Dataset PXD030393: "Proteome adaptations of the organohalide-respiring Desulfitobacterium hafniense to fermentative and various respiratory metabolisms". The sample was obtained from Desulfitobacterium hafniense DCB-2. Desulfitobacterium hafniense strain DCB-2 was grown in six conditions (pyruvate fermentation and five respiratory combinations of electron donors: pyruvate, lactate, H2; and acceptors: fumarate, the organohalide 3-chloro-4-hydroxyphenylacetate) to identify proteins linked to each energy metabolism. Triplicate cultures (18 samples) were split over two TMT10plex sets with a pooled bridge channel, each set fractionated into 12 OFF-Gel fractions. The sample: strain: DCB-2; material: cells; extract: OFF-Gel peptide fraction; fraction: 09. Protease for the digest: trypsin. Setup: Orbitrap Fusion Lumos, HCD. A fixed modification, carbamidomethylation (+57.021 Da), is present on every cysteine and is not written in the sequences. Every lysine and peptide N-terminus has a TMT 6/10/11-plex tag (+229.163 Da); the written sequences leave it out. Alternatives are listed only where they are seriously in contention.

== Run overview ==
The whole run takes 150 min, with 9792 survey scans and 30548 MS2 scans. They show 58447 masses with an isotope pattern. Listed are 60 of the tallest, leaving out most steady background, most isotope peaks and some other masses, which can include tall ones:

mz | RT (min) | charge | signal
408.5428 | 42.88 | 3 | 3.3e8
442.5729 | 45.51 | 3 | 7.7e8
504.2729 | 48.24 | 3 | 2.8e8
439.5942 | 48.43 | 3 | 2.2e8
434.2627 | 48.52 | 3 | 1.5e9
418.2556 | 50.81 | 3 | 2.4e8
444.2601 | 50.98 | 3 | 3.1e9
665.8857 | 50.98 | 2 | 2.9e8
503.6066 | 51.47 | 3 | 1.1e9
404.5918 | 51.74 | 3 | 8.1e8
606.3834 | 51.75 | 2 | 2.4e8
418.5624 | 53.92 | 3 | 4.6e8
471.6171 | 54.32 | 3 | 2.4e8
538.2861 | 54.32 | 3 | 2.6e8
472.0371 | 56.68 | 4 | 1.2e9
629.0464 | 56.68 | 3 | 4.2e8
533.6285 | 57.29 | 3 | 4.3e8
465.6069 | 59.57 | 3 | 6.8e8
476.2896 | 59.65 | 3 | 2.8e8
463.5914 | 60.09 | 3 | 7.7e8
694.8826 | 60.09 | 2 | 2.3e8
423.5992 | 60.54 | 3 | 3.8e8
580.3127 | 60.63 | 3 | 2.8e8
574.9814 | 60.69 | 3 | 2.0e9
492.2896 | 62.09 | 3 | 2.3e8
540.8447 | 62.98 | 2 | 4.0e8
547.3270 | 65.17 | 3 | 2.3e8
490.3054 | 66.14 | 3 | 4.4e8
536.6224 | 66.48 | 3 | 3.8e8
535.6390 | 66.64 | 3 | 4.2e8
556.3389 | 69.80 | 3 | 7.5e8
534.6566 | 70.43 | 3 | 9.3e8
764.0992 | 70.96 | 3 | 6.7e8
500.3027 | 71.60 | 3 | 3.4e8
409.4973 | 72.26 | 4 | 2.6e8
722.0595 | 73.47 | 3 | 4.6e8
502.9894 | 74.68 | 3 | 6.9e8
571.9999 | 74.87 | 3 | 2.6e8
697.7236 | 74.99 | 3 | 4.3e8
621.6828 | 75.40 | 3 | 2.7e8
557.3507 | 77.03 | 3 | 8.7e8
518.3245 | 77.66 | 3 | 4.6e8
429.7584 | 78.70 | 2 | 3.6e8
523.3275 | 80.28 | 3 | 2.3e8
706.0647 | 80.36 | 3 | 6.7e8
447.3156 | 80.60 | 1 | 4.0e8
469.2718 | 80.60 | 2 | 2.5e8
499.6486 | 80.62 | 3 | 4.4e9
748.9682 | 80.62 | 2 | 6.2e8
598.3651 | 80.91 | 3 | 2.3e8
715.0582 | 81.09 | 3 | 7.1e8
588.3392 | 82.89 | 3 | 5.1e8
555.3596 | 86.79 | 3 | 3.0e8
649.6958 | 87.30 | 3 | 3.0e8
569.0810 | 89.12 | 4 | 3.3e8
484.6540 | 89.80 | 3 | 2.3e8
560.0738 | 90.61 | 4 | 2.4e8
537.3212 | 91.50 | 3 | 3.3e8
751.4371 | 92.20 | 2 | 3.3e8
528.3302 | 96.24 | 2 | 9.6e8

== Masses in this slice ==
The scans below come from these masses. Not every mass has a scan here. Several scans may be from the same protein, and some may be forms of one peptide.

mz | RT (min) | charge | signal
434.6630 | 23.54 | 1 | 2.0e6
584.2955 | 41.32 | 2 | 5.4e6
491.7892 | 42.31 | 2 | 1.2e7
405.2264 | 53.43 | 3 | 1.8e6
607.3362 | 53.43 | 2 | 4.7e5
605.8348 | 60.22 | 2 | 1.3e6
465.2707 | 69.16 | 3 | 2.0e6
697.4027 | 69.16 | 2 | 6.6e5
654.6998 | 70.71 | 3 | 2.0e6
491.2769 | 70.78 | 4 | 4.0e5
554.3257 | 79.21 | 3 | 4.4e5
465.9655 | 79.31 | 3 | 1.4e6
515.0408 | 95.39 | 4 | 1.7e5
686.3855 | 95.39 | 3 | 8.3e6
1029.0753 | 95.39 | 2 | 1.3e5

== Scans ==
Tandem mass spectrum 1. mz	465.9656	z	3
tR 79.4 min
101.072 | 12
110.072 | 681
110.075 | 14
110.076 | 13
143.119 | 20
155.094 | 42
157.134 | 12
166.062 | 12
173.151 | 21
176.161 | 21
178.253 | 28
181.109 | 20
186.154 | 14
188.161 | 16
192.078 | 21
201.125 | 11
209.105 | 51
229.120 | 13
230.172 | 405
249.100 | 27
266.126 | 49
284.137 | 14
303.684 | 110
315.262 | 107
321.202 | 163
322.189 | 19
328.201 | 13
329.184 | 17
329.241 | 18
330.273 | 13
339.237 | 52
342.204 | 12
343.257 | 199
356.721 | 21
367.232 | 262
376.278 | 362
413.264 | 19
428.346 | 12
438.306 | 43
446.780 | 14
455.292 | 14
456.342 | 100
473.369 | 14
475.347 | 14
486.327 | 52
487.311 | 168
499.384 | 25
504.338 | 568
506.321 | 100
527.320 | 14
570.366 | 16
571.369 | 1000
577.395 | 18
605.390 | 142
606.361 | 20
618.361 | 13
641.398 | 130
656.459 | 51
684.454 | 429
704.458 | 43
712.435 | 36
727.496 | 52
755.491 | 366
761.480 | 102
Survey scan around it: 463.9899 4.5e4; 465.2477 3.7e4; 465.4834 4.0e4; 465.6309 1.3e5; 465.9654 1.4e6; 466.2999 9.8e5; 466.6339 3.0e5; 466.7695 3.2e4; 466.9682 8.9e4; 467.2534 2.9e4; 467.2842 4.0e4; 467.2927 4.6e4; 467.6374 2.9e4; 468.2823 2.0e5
Likeliest peptide: IIDLAHQK (prob. 99%)
Protein: Radical SAM domain protein (Dhaf_2091, B8FRY9)
Fragment matches: 376.278 [y1], 504.338 [y2], 641.398 [y3], 321.202 [y3(2+)], 712.435 [y4], 356.721 [y4(2+)], 413.264 [y5(2+)], 527.320 [y7(2+)], 343.257 [b1], 456.342 [b2], 571.369 [b3], 684.454 [b4], 755.491 [b5], 446.780 [b6(2+)], 486.327 [y2-H2O], 487.311 [y2-NH3], 315.262 [a1], 428.346 [a2], 656.459 [a4], 727.496 [a5], 181.109 [internal AH-CO], 201.125 [internal ID-CO], 209.105 [internal AH], 229.120 [internal ID], 266.126 [internal HQ], 322.189 [internal LAH], 342.204 [internal IDL], 101.072 [Imm-Q], 110.072 [Imm-H], 230.172 [tag ion]

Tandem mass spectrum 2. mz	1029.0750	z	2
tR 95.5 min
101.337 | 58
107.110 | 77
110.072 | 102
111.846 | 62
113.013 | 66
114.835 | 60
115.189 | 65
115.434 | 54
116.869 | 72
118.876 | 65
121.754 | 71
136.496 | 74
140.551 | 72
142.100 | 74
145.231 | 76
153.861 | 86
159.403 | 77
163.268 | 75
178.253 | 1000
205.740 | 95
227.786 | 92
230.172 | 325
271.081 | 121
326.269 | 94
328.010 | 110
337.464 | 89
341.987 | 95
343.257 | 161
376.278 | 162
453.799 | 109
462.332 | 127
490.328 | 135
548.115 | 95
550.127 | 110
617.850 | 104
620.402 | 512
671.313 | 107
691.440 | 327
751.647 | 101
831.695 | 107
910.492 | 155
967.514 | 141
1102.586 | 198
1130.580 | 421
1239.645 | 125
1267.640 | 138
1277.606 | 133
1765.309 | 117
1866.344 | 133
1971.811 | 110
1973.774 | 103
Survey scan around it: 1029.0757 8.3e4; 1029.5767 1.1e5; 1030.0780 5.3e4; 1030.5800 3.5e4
Likeliest peptide: IFYQEGYHVAPFK (prob. 99%)
Protein: Cobyric acid synthase (cobQ, B8G242)
Fragment matches: 376.278 [y1], 620.402 [y3], 691.440 [y4], 343.257 [b1], 490.328 [b2], 910.492 [b5], 967.514 [b6], 1130.580 [b7], 1267.640 [b8], 462.332 [a2], 1102.586 [a7], 1239.645 [a8], 110.072 [Imm-H], 230.172 [tag ion]

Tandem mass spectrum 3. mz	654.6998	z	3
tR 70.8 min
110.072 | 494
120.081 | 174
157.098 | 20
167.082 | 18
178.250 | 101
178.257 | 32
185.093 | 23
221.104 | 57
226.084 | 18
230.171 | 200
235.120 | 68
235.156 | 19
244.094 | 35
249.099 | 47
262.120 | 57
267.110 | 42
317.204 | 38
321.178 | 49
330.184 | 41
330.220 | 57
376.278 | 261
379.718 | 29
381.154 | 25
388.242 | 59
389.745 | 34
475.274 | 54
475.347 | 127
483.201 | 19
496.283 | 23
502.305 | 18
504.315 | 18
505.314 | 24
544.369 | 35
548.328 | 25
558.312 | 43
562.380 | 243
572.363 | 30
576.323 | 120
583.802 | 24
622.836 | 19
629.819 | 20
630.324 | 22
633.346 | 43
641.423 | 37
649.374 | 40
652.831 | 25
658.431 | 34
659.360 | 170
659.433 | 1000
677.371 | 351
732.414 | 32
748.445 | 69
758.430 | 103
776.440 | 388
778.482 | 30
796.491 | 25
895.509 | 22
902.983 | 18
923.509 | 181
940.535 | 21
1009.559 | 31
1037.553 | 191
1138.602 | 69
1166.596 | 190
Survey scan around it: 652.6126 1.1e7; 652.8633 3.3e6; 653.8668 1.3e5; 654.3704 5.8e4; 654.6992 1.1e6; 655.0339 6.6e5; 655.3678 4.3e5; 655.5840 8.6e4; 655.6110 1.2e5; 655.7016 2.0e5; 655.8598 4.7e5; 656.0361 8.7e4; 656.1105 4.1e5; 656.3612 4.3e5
Likeliest peptide: SASTTVFNEHPSVK (prob. 99%)
Protein: LPXTG-motif cell wall anchor domain protein (Dhaf_4303, B8FUN8)
Fragment matches: 376.278 [y1], 475.347 [y2], 562.380 [y3], 659.433 [y4], 330.220 [y4(2+)], 796.491 [y5], 317.204 [b1], 388.242 [b2], 475.274 [b3], 576.323 [b4], 677.371 [b5], 776.440 [b6], 923.509 [b7], 1037.553 [b8], 1166.596 [b9], 544.369 [y3-H2O], 641.423 [y4-H2O], 778.482 [y5-H2O], 389.745 [y5-H2O(2+)], 558.312 [b4-H2O], 659.360 [b5-H2O], 758.430 [b6-H2O], 548.328 [a4], 649.374 [a5], 748.445 [a6], 895.509 [a7], 1009.559 [a8], 1138.602 [a9], 157.098 [internal PS-CO], 167.082 [internal PS-H2O], 185.093 [internal PS], 226.084 [internal NE-H2O], 235.120 [internal HP], 244.094 [internal NE], 249.099 [internal EH-H2O], 262.120 [internal FN], 267.110 [internal EH], 381.154 [internal NEH], 110.072 [Imm-H], 120.081 [Imm-F], 230.171 [tag ion]

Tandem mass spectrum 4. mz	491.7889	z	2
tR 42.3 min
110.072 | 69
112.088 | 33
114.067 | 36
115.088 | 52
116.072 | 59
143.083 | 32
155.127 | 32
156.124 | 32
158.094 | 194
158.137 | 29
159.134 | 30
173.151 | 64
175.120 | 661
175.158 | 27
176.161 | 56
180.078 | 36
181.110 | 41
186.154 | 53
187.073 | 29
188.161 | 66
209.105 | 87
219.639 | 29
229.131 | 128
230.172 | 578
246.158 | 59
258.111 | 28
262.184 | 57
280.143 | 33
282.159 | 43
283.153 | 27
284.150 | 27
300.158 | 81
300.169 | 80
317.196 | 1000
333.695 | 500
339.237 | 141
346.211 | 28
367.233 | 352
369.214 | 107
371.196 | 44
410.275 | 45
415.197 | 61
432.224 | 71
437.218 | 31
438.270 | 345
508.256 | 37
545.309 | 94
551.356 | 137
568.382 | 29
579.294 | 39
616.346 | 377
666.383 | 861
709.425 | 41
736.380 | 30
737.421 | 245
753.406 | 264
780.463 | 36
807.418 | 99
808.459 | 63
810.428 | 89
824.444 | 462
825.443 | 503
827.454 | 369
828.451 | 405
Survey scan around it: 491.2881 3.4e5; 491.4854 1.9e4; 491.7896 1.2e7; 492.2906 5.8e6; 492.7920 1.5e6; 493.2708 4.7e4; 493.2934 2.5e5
Likeliest peptide: HALDAAR (prob. 99%)
Protein: Delta-aminolevulinic acid dehydratase (Dhaf_3351, B8G2L9)
Fragment matches: 175.120 [y1], 246.158 [y2], 317.196 [y3], 432.224 [y4], 545.309 [y5], 616.346 [y6], 367.233 [b1], 438.270 [b2], 551.356 [b3], 666.383 [b4], 333.695 [b4(2+)], 737.421 [b5], 369.214 [b5(2+)], 808.459 [b6], 158.094 [y1-NH3], 229.131 [y2-NH3], 300.169 [y3-NH3], 415.197 [y4-NH3], 339.237 [a1], 410.275 [a2], 709.425 [a5], 780.463 [a6], 115.088 [internal AA-CO], 143.083 [internal AA], 187.073 [internal DA], 258.111 [internal DAA], 300.158 [internal ALD], 371.196 [internal ALDA], 110.072 [Imm-H], 112.088 [Imm-R-NH3], 230.172 [tag ion]

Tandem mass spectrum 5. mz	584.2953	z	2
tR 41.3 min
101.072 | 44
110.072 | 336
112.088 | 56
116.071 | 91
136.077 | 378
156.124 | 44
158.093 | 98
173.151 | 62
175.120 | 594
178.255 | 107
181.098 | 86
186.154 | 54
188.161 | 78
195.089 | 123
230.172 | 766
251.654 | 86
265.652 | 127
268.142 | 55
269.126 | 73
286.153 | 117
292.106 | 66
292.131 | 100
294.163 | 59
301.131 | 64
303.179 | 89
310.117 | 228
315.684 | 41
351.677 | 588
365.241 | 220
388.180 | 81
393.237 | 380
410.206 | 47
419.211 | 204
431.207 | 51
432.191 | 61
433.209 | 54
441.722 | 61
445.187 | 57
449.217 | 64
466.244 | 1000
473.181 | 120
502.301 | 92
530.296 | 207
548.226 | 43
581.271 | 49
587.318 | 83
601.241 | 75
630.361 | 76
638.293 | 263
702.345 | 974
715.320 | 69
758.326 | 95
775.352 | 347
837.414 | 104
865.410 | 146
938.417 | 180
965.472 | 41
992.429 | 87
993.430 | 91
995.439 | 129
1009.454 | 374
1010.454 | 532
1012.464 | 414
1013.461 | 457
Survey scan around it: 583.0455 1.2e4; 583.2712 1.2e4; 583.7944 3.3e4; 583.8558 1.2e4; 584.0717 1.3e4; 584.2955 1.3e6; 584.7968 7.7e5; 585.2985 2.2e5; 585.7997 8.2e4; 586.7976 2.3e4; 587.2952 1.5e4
Likeliest peptide: YHGDYQR (prob. 99%)
Protein: Cobyric acid synthase (cobQ, B8G242)
Fragment matches: 175.120 [y1], 303.179 [y2], 466.244 [y3], 581.271 [y4], 638.293 [y5], 775.352 [y6], 388.180 [y6(2+)], 393.237 [b1], 530.296 [b2], 587.318 [b3], 702.345 [b4], 351.677 [b4(2+)], 865.410 [b5], 433.209 [b5(2+)], 158.093 [y1-NH3], 286.153 [y2-NH3], 449.217 [y3-NH3], 758.326 [y6-NH3], 365.241 [a1], 502.301 [a2], 837.414 [a5], 195.089 [internal HG], 292.131 [internal YQ], 310.117 [internal HGD], 473.181 [internal HGDY], 101.072 [Imm-Q], 110.072 [Imm-H], 112.088 [Imm-R-NH3], 136.077 [Imm-Y], 230.172 [tag ion]

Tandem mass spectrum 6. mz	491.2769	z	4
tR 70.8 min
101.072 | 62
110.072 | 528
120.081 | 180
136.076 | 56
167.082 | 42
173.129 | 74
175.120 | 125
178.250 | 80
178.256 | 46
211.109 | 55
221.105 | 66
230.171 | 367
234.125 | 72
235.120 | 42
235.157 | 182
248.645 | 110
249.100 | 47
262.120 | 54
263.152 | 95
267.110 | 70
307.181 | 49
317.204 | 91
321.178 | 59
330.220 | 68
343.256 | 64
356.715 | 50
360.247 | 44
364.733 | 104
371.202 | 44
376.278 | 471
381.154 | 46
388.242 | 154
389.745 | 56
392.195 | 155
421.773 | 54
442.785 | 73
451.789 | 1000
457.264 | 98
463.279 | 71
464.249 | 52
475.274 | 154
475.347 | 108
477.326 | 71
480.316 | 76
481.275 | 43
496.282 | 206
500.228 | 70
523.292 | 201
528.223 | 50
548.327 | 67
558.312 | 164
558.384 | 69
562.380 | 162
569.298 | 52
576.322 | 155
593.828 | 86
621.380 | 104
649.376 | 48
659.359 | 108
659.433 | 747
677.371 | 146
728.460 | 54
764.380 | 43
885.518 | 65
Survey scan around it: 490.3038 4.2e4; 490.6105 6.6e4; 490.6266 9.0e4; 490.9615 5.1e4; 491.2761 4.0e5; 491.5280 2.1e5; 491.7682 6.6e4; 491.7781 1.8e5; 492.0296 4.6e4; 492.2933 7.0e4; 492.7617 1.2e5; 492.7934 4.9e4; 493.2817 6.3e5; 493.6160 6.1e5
Same neutral mass as scan 3, in a different charge state and at about the same time. Shared peaks include that scan's b3, b4, b5, y1, y2, y3, y4 and y4(2+).
Likeliest peptide: SASTTVFNEHPSVK (prob. 99%)
Protein: LPXTG-motif cell wall anchor domain protein (Dhaf_4303, B8FUN8)
Fragment matches: 376.278 [y1], 475.347 [y2], 562.380 [y3], 659.433 [y4], 330.220 [y4(2+)], 593.828 [y8(2+)], 317.204 [b1], 388.242 [b2], 475.274 [b3], 576.322 [b4], 677.371 [b5], 389.745 [y5-H2O(2+)], 457.264 [b3-H2O], 558.312 [b4-H2O], 659.359 [b5-H2O], 360.247 [a2], 548.327 [a4], 649.376 [a5], 234.125 [internal FN-CO], 235.120 [internal HP], 249.100 [internal EH-H2O], 262.120 [internal FN], 267.110 [internal EH], 381.154 [internal NEH], 528.223 [internal FNEH], 110.072 [Imm-H], 120.081 [Imm-F], 230.171 [tag ion]

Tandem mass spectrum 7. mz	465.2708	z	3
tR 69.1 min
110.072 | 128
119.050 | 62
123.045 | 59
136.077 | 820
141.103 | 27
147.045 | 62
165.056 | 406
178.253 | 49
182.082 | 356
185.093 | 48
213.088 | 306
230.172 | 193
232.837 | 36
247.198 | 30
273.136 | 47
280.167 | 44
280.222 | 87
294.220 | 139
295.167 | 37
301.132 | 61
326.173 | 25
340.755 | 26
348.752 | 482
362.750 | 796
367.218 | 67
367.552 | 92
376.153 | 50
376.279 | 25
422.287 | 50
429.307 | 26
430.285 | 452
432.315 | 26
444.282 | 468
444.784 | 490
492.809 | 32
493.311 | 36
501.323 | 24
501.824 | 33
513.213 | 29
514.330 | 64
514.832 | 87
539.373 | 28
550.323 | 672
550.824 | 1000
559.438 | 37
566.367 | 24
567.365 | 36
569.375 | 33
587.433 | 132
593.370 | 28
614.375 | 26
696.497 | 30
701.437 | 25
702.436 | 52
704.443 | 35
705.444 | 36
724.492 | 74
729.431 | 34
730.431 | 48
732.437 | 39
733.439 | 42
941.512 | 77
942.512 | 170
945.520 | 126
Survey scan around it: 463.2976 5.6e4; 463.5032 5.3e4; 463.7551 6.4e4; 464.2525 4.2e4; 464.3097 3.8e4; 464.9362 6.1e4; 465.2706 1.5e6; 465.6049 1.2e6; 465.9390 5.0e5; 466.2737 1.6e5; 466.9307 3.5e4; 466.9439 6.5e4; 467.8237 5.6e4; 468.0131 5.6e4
Likeliest peptide: KHYPDLY (prob. 98%)
Protein: Delta-aminolevulinic acid dehydratase (Dhaf_3351, B8G2L9)
Fragment matches: 182.082 [y1], 295.167 [y2], 587.433 [b1], 294.220 [b1(2+)], 724.492 [b2], 362.750 [b2(2+)], 444.282 [b3(2+)], 492.809 [b4(2+)], 550.323 [b5(2+)], 559.438 [a1], 696.497 [a2], 185.093 [internal PD-CO], 213.088 [internal PD], 273.136 [internal HY-CO], 301.132 [internal HY], 326.173 [internal PDL], 376.153 [internal YPD], 513.213 [internal HYPD], 110.072 [Imm-H], 136.077 [Imm-Y], 230.172 [tag ion], 444.784 [b3(2+) 13C], 493.311 [b4(2+) 13C]

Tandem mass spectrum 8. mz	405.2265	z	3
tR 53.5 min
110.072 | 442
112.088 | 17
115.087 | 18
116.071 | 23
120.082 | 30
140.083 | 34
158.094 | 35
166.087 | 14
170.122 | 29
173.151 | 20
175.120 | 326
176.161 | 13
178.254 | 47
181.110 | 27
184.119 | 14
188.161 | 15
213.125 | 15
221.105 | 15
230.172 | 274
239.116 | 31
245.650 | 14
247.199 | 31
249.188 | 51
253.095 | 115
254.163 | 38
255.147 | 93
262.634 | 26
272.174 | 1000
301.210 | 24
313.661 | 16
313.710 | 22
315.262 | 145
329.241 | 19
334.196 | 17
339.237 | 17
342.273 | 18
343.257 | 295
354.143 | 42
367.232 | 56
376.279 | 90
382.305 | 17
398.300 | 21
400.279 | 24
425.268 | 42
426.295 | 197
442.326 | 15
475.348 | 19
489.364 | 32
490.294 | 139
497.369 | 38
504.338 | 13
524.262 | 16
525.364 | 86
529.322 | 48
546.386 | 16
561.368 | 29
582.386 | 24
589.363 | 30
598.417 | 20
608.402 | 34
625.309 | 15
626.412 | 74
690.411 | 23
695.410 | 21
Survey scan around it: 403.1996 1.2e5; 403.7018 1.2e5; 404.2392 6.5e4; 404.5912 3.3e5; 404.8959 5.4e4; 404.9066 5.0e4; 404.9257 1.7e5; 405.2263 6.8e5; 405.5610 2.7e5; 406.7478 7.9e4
Likeliest peptide: IM[+15.9949]VTHDPR (prob. 99%)
Protein: ABC transporter related (Dhaf_4558, B8FWR1)
Fragment matches: 175.120 [y1], 272.174 [y2], 524.262 [y4], 262.634 [y4(2+)], 625.309 [y5], 343.257 [b1], 490.294 [b2], 589.363 [b3], 690.411 [b4], 158.094 [y1-NH3], 254.163 [y2-H2O], 255.147 [y2-NH3], 426.295 [b2-CH4SO], 525.364 [b3-CH4SO], 626.412 [b4-CH4SO], 315.262 [a1], 561.368 [a3], 221.105 [internal TH-H2O], 239.116 [internal TH], 253.095 [internal HD], 354.143 [internal THD], 110.072 [Imm-H], 112.088 [Imm-R-NH3], 230.172 [tag ion]

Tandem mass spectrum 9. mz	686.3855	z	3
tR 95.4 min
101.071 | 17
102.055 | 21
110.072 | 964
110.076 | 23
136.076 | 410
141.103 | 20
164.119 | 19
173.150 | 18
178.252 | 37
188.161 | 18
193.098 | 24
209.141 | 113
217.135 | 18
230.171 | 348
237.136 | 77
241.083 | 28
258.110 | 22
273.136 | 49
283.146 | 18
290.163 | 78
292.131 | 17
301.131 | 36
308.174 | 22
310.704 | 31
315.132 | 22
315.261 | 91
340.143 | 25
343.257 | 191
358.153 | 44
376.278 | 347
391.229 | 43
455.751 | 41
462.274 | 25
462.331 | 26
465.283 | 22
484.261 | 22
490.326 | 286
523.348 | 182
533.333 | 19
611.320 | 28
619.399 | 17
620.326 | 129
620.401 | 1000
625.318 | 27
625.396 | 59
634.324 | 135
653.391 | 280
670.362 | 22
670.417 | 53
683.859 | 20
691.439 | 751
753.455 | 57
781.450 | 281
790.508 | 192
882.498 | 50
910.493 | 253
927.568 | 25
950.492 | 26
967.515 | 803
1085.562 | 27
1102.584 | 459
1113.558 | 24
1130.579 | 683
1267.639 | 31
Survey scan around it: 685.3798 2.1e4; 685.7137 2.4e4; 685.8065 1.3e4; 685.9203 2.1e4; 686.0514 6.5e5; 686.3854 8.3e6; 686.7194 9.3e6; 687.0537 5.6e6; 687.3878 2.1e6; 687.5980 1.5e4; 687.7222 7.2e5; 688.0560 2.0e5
Same neutral mass as scan 2, in a different charge state and at about the same time. The peaks in common include scan 2's b2, b5, b6, b7, b8, y1, y3 and y4.
Likeliest peptide: IFYQEGYHVAPFK (prob. 99%)
Protein: Cobyric acid synthase (cobQ, B8G242)
Fragment matches: 376.278 [y1], 523.348 [y2], 620.401 [y3], 310.704 [y3(2+)], 691.439 [y4], 790.508 [y5], 927.568 [y6], 343.257 [b1], 490.326 [b2], 653.391 [b3], 781.450 [b4], 910.493 [b5], 967.515 [b6], 1130.579 [b7], 1267.639 [b8], 634.324 [b8(2+)], 683.859 [b9(2+)], 950.492 [b6-NH3], 1113.558 [b7-NH3], 625.318 [b8-H2O(2+)], 315.261 [a1], 462.331 [a2], 625.396 [a3], 753.455 [a4], 882.498 [a5], 1102.584 [a7], 209.141 [internal HV-CO], 237.136 [internal HV], 258.110 [internal QE], 273.136 [internal YH-CO], 292.131 [internal YQ], 301.131 [internal YH], 308.174 [internal HVA], 315.132 [internal QEG], 358.153 [internal GYH], 101.071 [Imm-Q], 102.055 [Imm-E], 110.072 [Imm-H], 136.076 [Imm-Y], 230.171 [tag ion]

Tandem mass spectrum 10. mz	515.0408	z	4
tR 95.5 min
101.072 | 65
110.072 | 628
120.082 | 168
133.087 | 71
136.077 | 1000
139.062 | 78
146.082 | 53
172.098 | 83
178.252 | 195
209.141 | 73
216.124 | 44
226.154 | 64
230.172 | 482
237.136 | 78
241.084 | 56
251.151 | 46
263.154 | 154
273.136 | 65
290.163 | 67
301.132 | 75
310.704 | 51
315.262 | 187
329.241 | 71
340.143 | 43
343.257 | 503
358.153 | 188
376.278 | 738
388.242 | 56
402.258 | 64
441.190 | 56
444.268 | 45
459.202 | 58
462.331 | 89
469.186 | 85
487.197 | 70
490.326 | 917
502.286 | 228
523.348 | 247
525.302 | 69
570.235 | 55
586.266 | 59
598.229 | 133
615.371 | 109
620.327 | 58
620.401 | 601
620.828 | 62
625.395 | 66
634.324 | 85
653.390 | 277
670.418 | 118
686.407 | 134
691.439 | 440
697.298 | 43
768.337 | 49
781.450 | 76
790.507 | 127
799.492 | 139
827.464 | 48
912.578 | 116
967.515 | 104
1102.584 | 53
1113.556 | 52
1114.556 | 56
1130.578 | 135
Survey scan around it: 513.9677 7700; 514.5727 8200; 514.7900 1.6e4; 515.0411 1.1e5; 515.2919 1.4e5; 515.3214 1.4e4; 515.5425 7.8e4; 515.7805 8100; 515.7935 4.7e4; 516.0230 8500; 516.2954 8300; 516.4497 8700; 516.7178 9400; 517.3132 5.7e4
Same neutral mass as scan 9, in a different charge state and at about the same time. Shared peaks include that scan's b7, b8(2+), y1, y2, y3, y3(2+), y4 and y5.
Likeliest peptide: IFYQEGYHVAPFK (prob. 99%)
Protein: Cobyric acid synthase (cobQ, B8G242)
Fragment matches: 376.278 [y1], 523.348 [y2], 620.401 [y3], 310.704 [y3(2+)], 691.439 [y4], 790.507 [y5], 343.257 [b1], 490.326 [b2], 653.390 [b3], 781.450 [b4], 967.515 [b6], 1130.578 [b7], 634.324 [b8(2+)], 1113.556 [b7-NH3], 315.262 [a1], 462.331 [a2], 625.395 [a3], 1102.584 [a7], 209.141 [internal HV-CO], 237.136 [internal HV], 273.136 [internal YH-CO], 301.132 [internal YH], 358.153 [internal GYH], 487.197 [internal EGYH], 101.072 [Imm-Q], 110.072 [Imm-H], 120.082 [Imm-F], 136.077 [Imm-Y], 230.172 [tag ion], 1114.556 [b7-NH3 13C]

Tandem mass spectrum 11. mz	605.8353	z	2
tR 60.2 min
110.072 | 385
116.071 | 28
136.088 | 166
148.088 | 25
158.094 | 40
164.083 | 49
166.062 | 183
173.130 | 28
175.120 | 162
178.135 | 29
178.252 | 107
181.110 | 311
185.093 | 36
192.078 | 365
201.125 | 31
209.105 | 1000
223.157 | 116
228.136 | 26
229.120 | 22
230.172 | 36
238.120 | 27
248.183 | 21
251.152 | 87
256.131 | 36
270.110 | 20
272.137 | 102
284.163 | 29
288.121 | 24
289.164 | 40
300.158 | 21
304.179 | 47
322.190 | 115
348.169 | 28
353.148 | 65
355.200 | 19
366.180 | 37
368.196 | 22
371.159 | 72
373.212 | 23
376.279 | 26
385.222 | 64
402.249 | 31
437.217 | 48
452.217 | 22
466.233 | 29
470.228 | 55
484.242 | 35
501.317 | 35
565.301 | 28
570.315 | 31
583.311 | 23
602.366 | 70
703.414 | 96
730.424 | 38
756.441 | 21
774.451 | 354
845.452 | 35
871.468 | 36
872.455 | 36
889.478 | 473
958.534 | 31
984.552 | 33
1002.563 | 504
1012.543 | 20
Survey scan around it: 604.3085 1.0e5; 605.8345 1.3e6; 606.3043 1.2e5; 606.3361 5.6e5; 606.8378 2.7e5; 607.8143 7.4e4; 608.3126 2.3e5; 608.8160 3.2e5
Likeliest peptide: not identified

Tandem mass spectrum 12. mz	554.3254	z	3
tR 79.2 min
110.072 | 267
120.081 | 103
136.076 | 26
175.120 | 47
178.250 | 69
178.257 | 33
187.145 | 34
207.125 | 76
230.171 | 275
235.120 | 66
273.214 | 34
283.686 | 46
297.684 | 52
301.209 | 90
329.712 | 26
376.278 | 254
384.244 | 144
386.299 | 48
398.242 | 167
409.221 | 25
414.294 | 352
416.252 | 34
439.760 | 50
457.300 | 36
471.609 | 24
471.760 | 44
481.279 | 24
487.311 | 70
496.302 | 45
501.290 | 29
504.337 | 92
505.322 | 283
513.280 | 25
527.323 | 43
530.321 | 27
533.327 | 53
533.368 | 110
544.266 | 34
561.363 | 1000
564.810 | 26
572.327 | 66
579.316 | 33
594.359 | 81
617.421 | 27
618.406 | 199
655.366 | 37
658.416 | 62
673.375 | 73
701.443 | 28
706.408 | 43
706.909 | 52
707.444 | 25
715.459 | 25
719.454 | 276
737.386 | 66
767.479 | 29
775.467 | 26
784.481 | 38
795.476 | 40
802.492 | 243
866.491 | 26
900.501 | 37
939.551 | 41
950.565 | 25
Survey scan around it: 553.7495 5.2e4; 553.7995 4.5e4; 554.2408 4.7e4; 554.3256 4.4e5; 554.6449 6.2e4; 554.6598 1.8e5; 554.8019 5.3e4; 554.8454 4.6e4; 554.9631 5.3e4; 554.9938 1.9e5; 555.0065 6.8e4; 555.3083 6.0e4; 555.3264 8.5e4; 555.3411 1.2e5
Likeliest peptide: ALFPHM[+15.9949]TIEK (prob. 99%)
Protein: ABC transporter related (Dhaf_4558, B8FWR1)
Fragment matches: 376.278 [y1], 505.322 [y2], 618.406 [y3], 719.454 [y4], 866.491 [y5], 301.209 [b1], 414.294 [b2], 561.363 [b3], 658.416 [b4], 795.476 [b5], 398.242 [b5(2+)], 471.760 [b6(2+)], 487.311 [y2-H2O], 701.443 [y4-H2O], 802.492 [y5-CH4SO], 939.551 [y6-CH4SO], 513.280 [b7-H2O(2+)], 273.214 [a1], 386.299 [a2], 533.368 [a3], 767.479 [a5], 207.125 [internal PH-CO], 235.120 [internal PH], 110.072 [Imm-H], 120.081 [Imm-F], 230.171 [tag ion]

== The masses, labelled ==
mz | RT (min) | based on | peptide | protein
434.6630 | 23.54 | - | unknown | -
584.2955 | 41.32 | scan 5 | YHGDYQR | cobQ
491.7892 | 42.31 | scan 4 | HALDAAR | Delta-aminolevulinic acid dehydratase (B8G2L9)
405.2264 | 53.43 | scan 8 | IM[+15.9949]VTHDPR | ABC transporter related (B8FWR1)
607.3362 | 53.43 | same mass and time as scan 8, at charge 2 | IM[+15.9949]VTHDPR | ABC transporter related (B8FWR1)
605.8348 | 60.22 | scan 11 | unknown | -
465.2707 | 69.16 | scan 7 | KHYPDLY | Delta-aminolevulinic acid dehydratase (B8G2L9)
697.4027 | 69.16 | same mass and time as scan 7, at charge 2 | KHYPDLY | Delta-aminolevulinic acid dehydratase (B8G2L9)
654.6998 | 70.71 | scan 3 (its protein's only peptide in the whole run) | SASTTVFNEHPSVK | LPXTG-motif cell wall anchor domain protein (B8FUN8) (rests on one peptide)
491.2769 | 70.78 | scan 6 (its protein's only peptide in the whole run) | SASTTVFNEHPSVK | LPXTG-motif cell wall anchor domain protein (B8FUN8) (rests on one peptide)
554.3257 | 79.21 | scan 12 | ALFPHM[+15.9949]TIEK | ABC transporter related (B8FWR1)
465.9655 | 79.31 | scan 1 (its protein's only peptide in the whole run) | IIDLAHQK | Radical SAM domain protein (B8FRY9) (rests on one peptide)
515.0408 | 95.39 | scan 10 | IFYQEGYHVAPFK | cobQ
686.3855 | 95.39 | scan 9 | IFYQEGYHVAPFK | cobQ
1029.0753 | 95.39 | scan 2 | IFYQEGYHVAPFK | cobQ

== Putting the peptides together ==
- Scans 2, 5, 9 and 10: 2 peptides of Cobyric acid synthase (cobQ, B8G242). These scans cover residues 31-43 and 109-115 of its 514 residues.
- Scans 4 and 7: 2 peptides of Delta-aminolevulinic acid dehydratase (Dhaf_3351, B8G2L9). These scans cover residues 107-113 and 313-319 of its 326 residues.
- Scans 8 and 12: 2 peptides of ABC transporter related (Dhaf_4558, B8FWR1). These scans cover residues 85-94 and 190-197 of its 222 residues.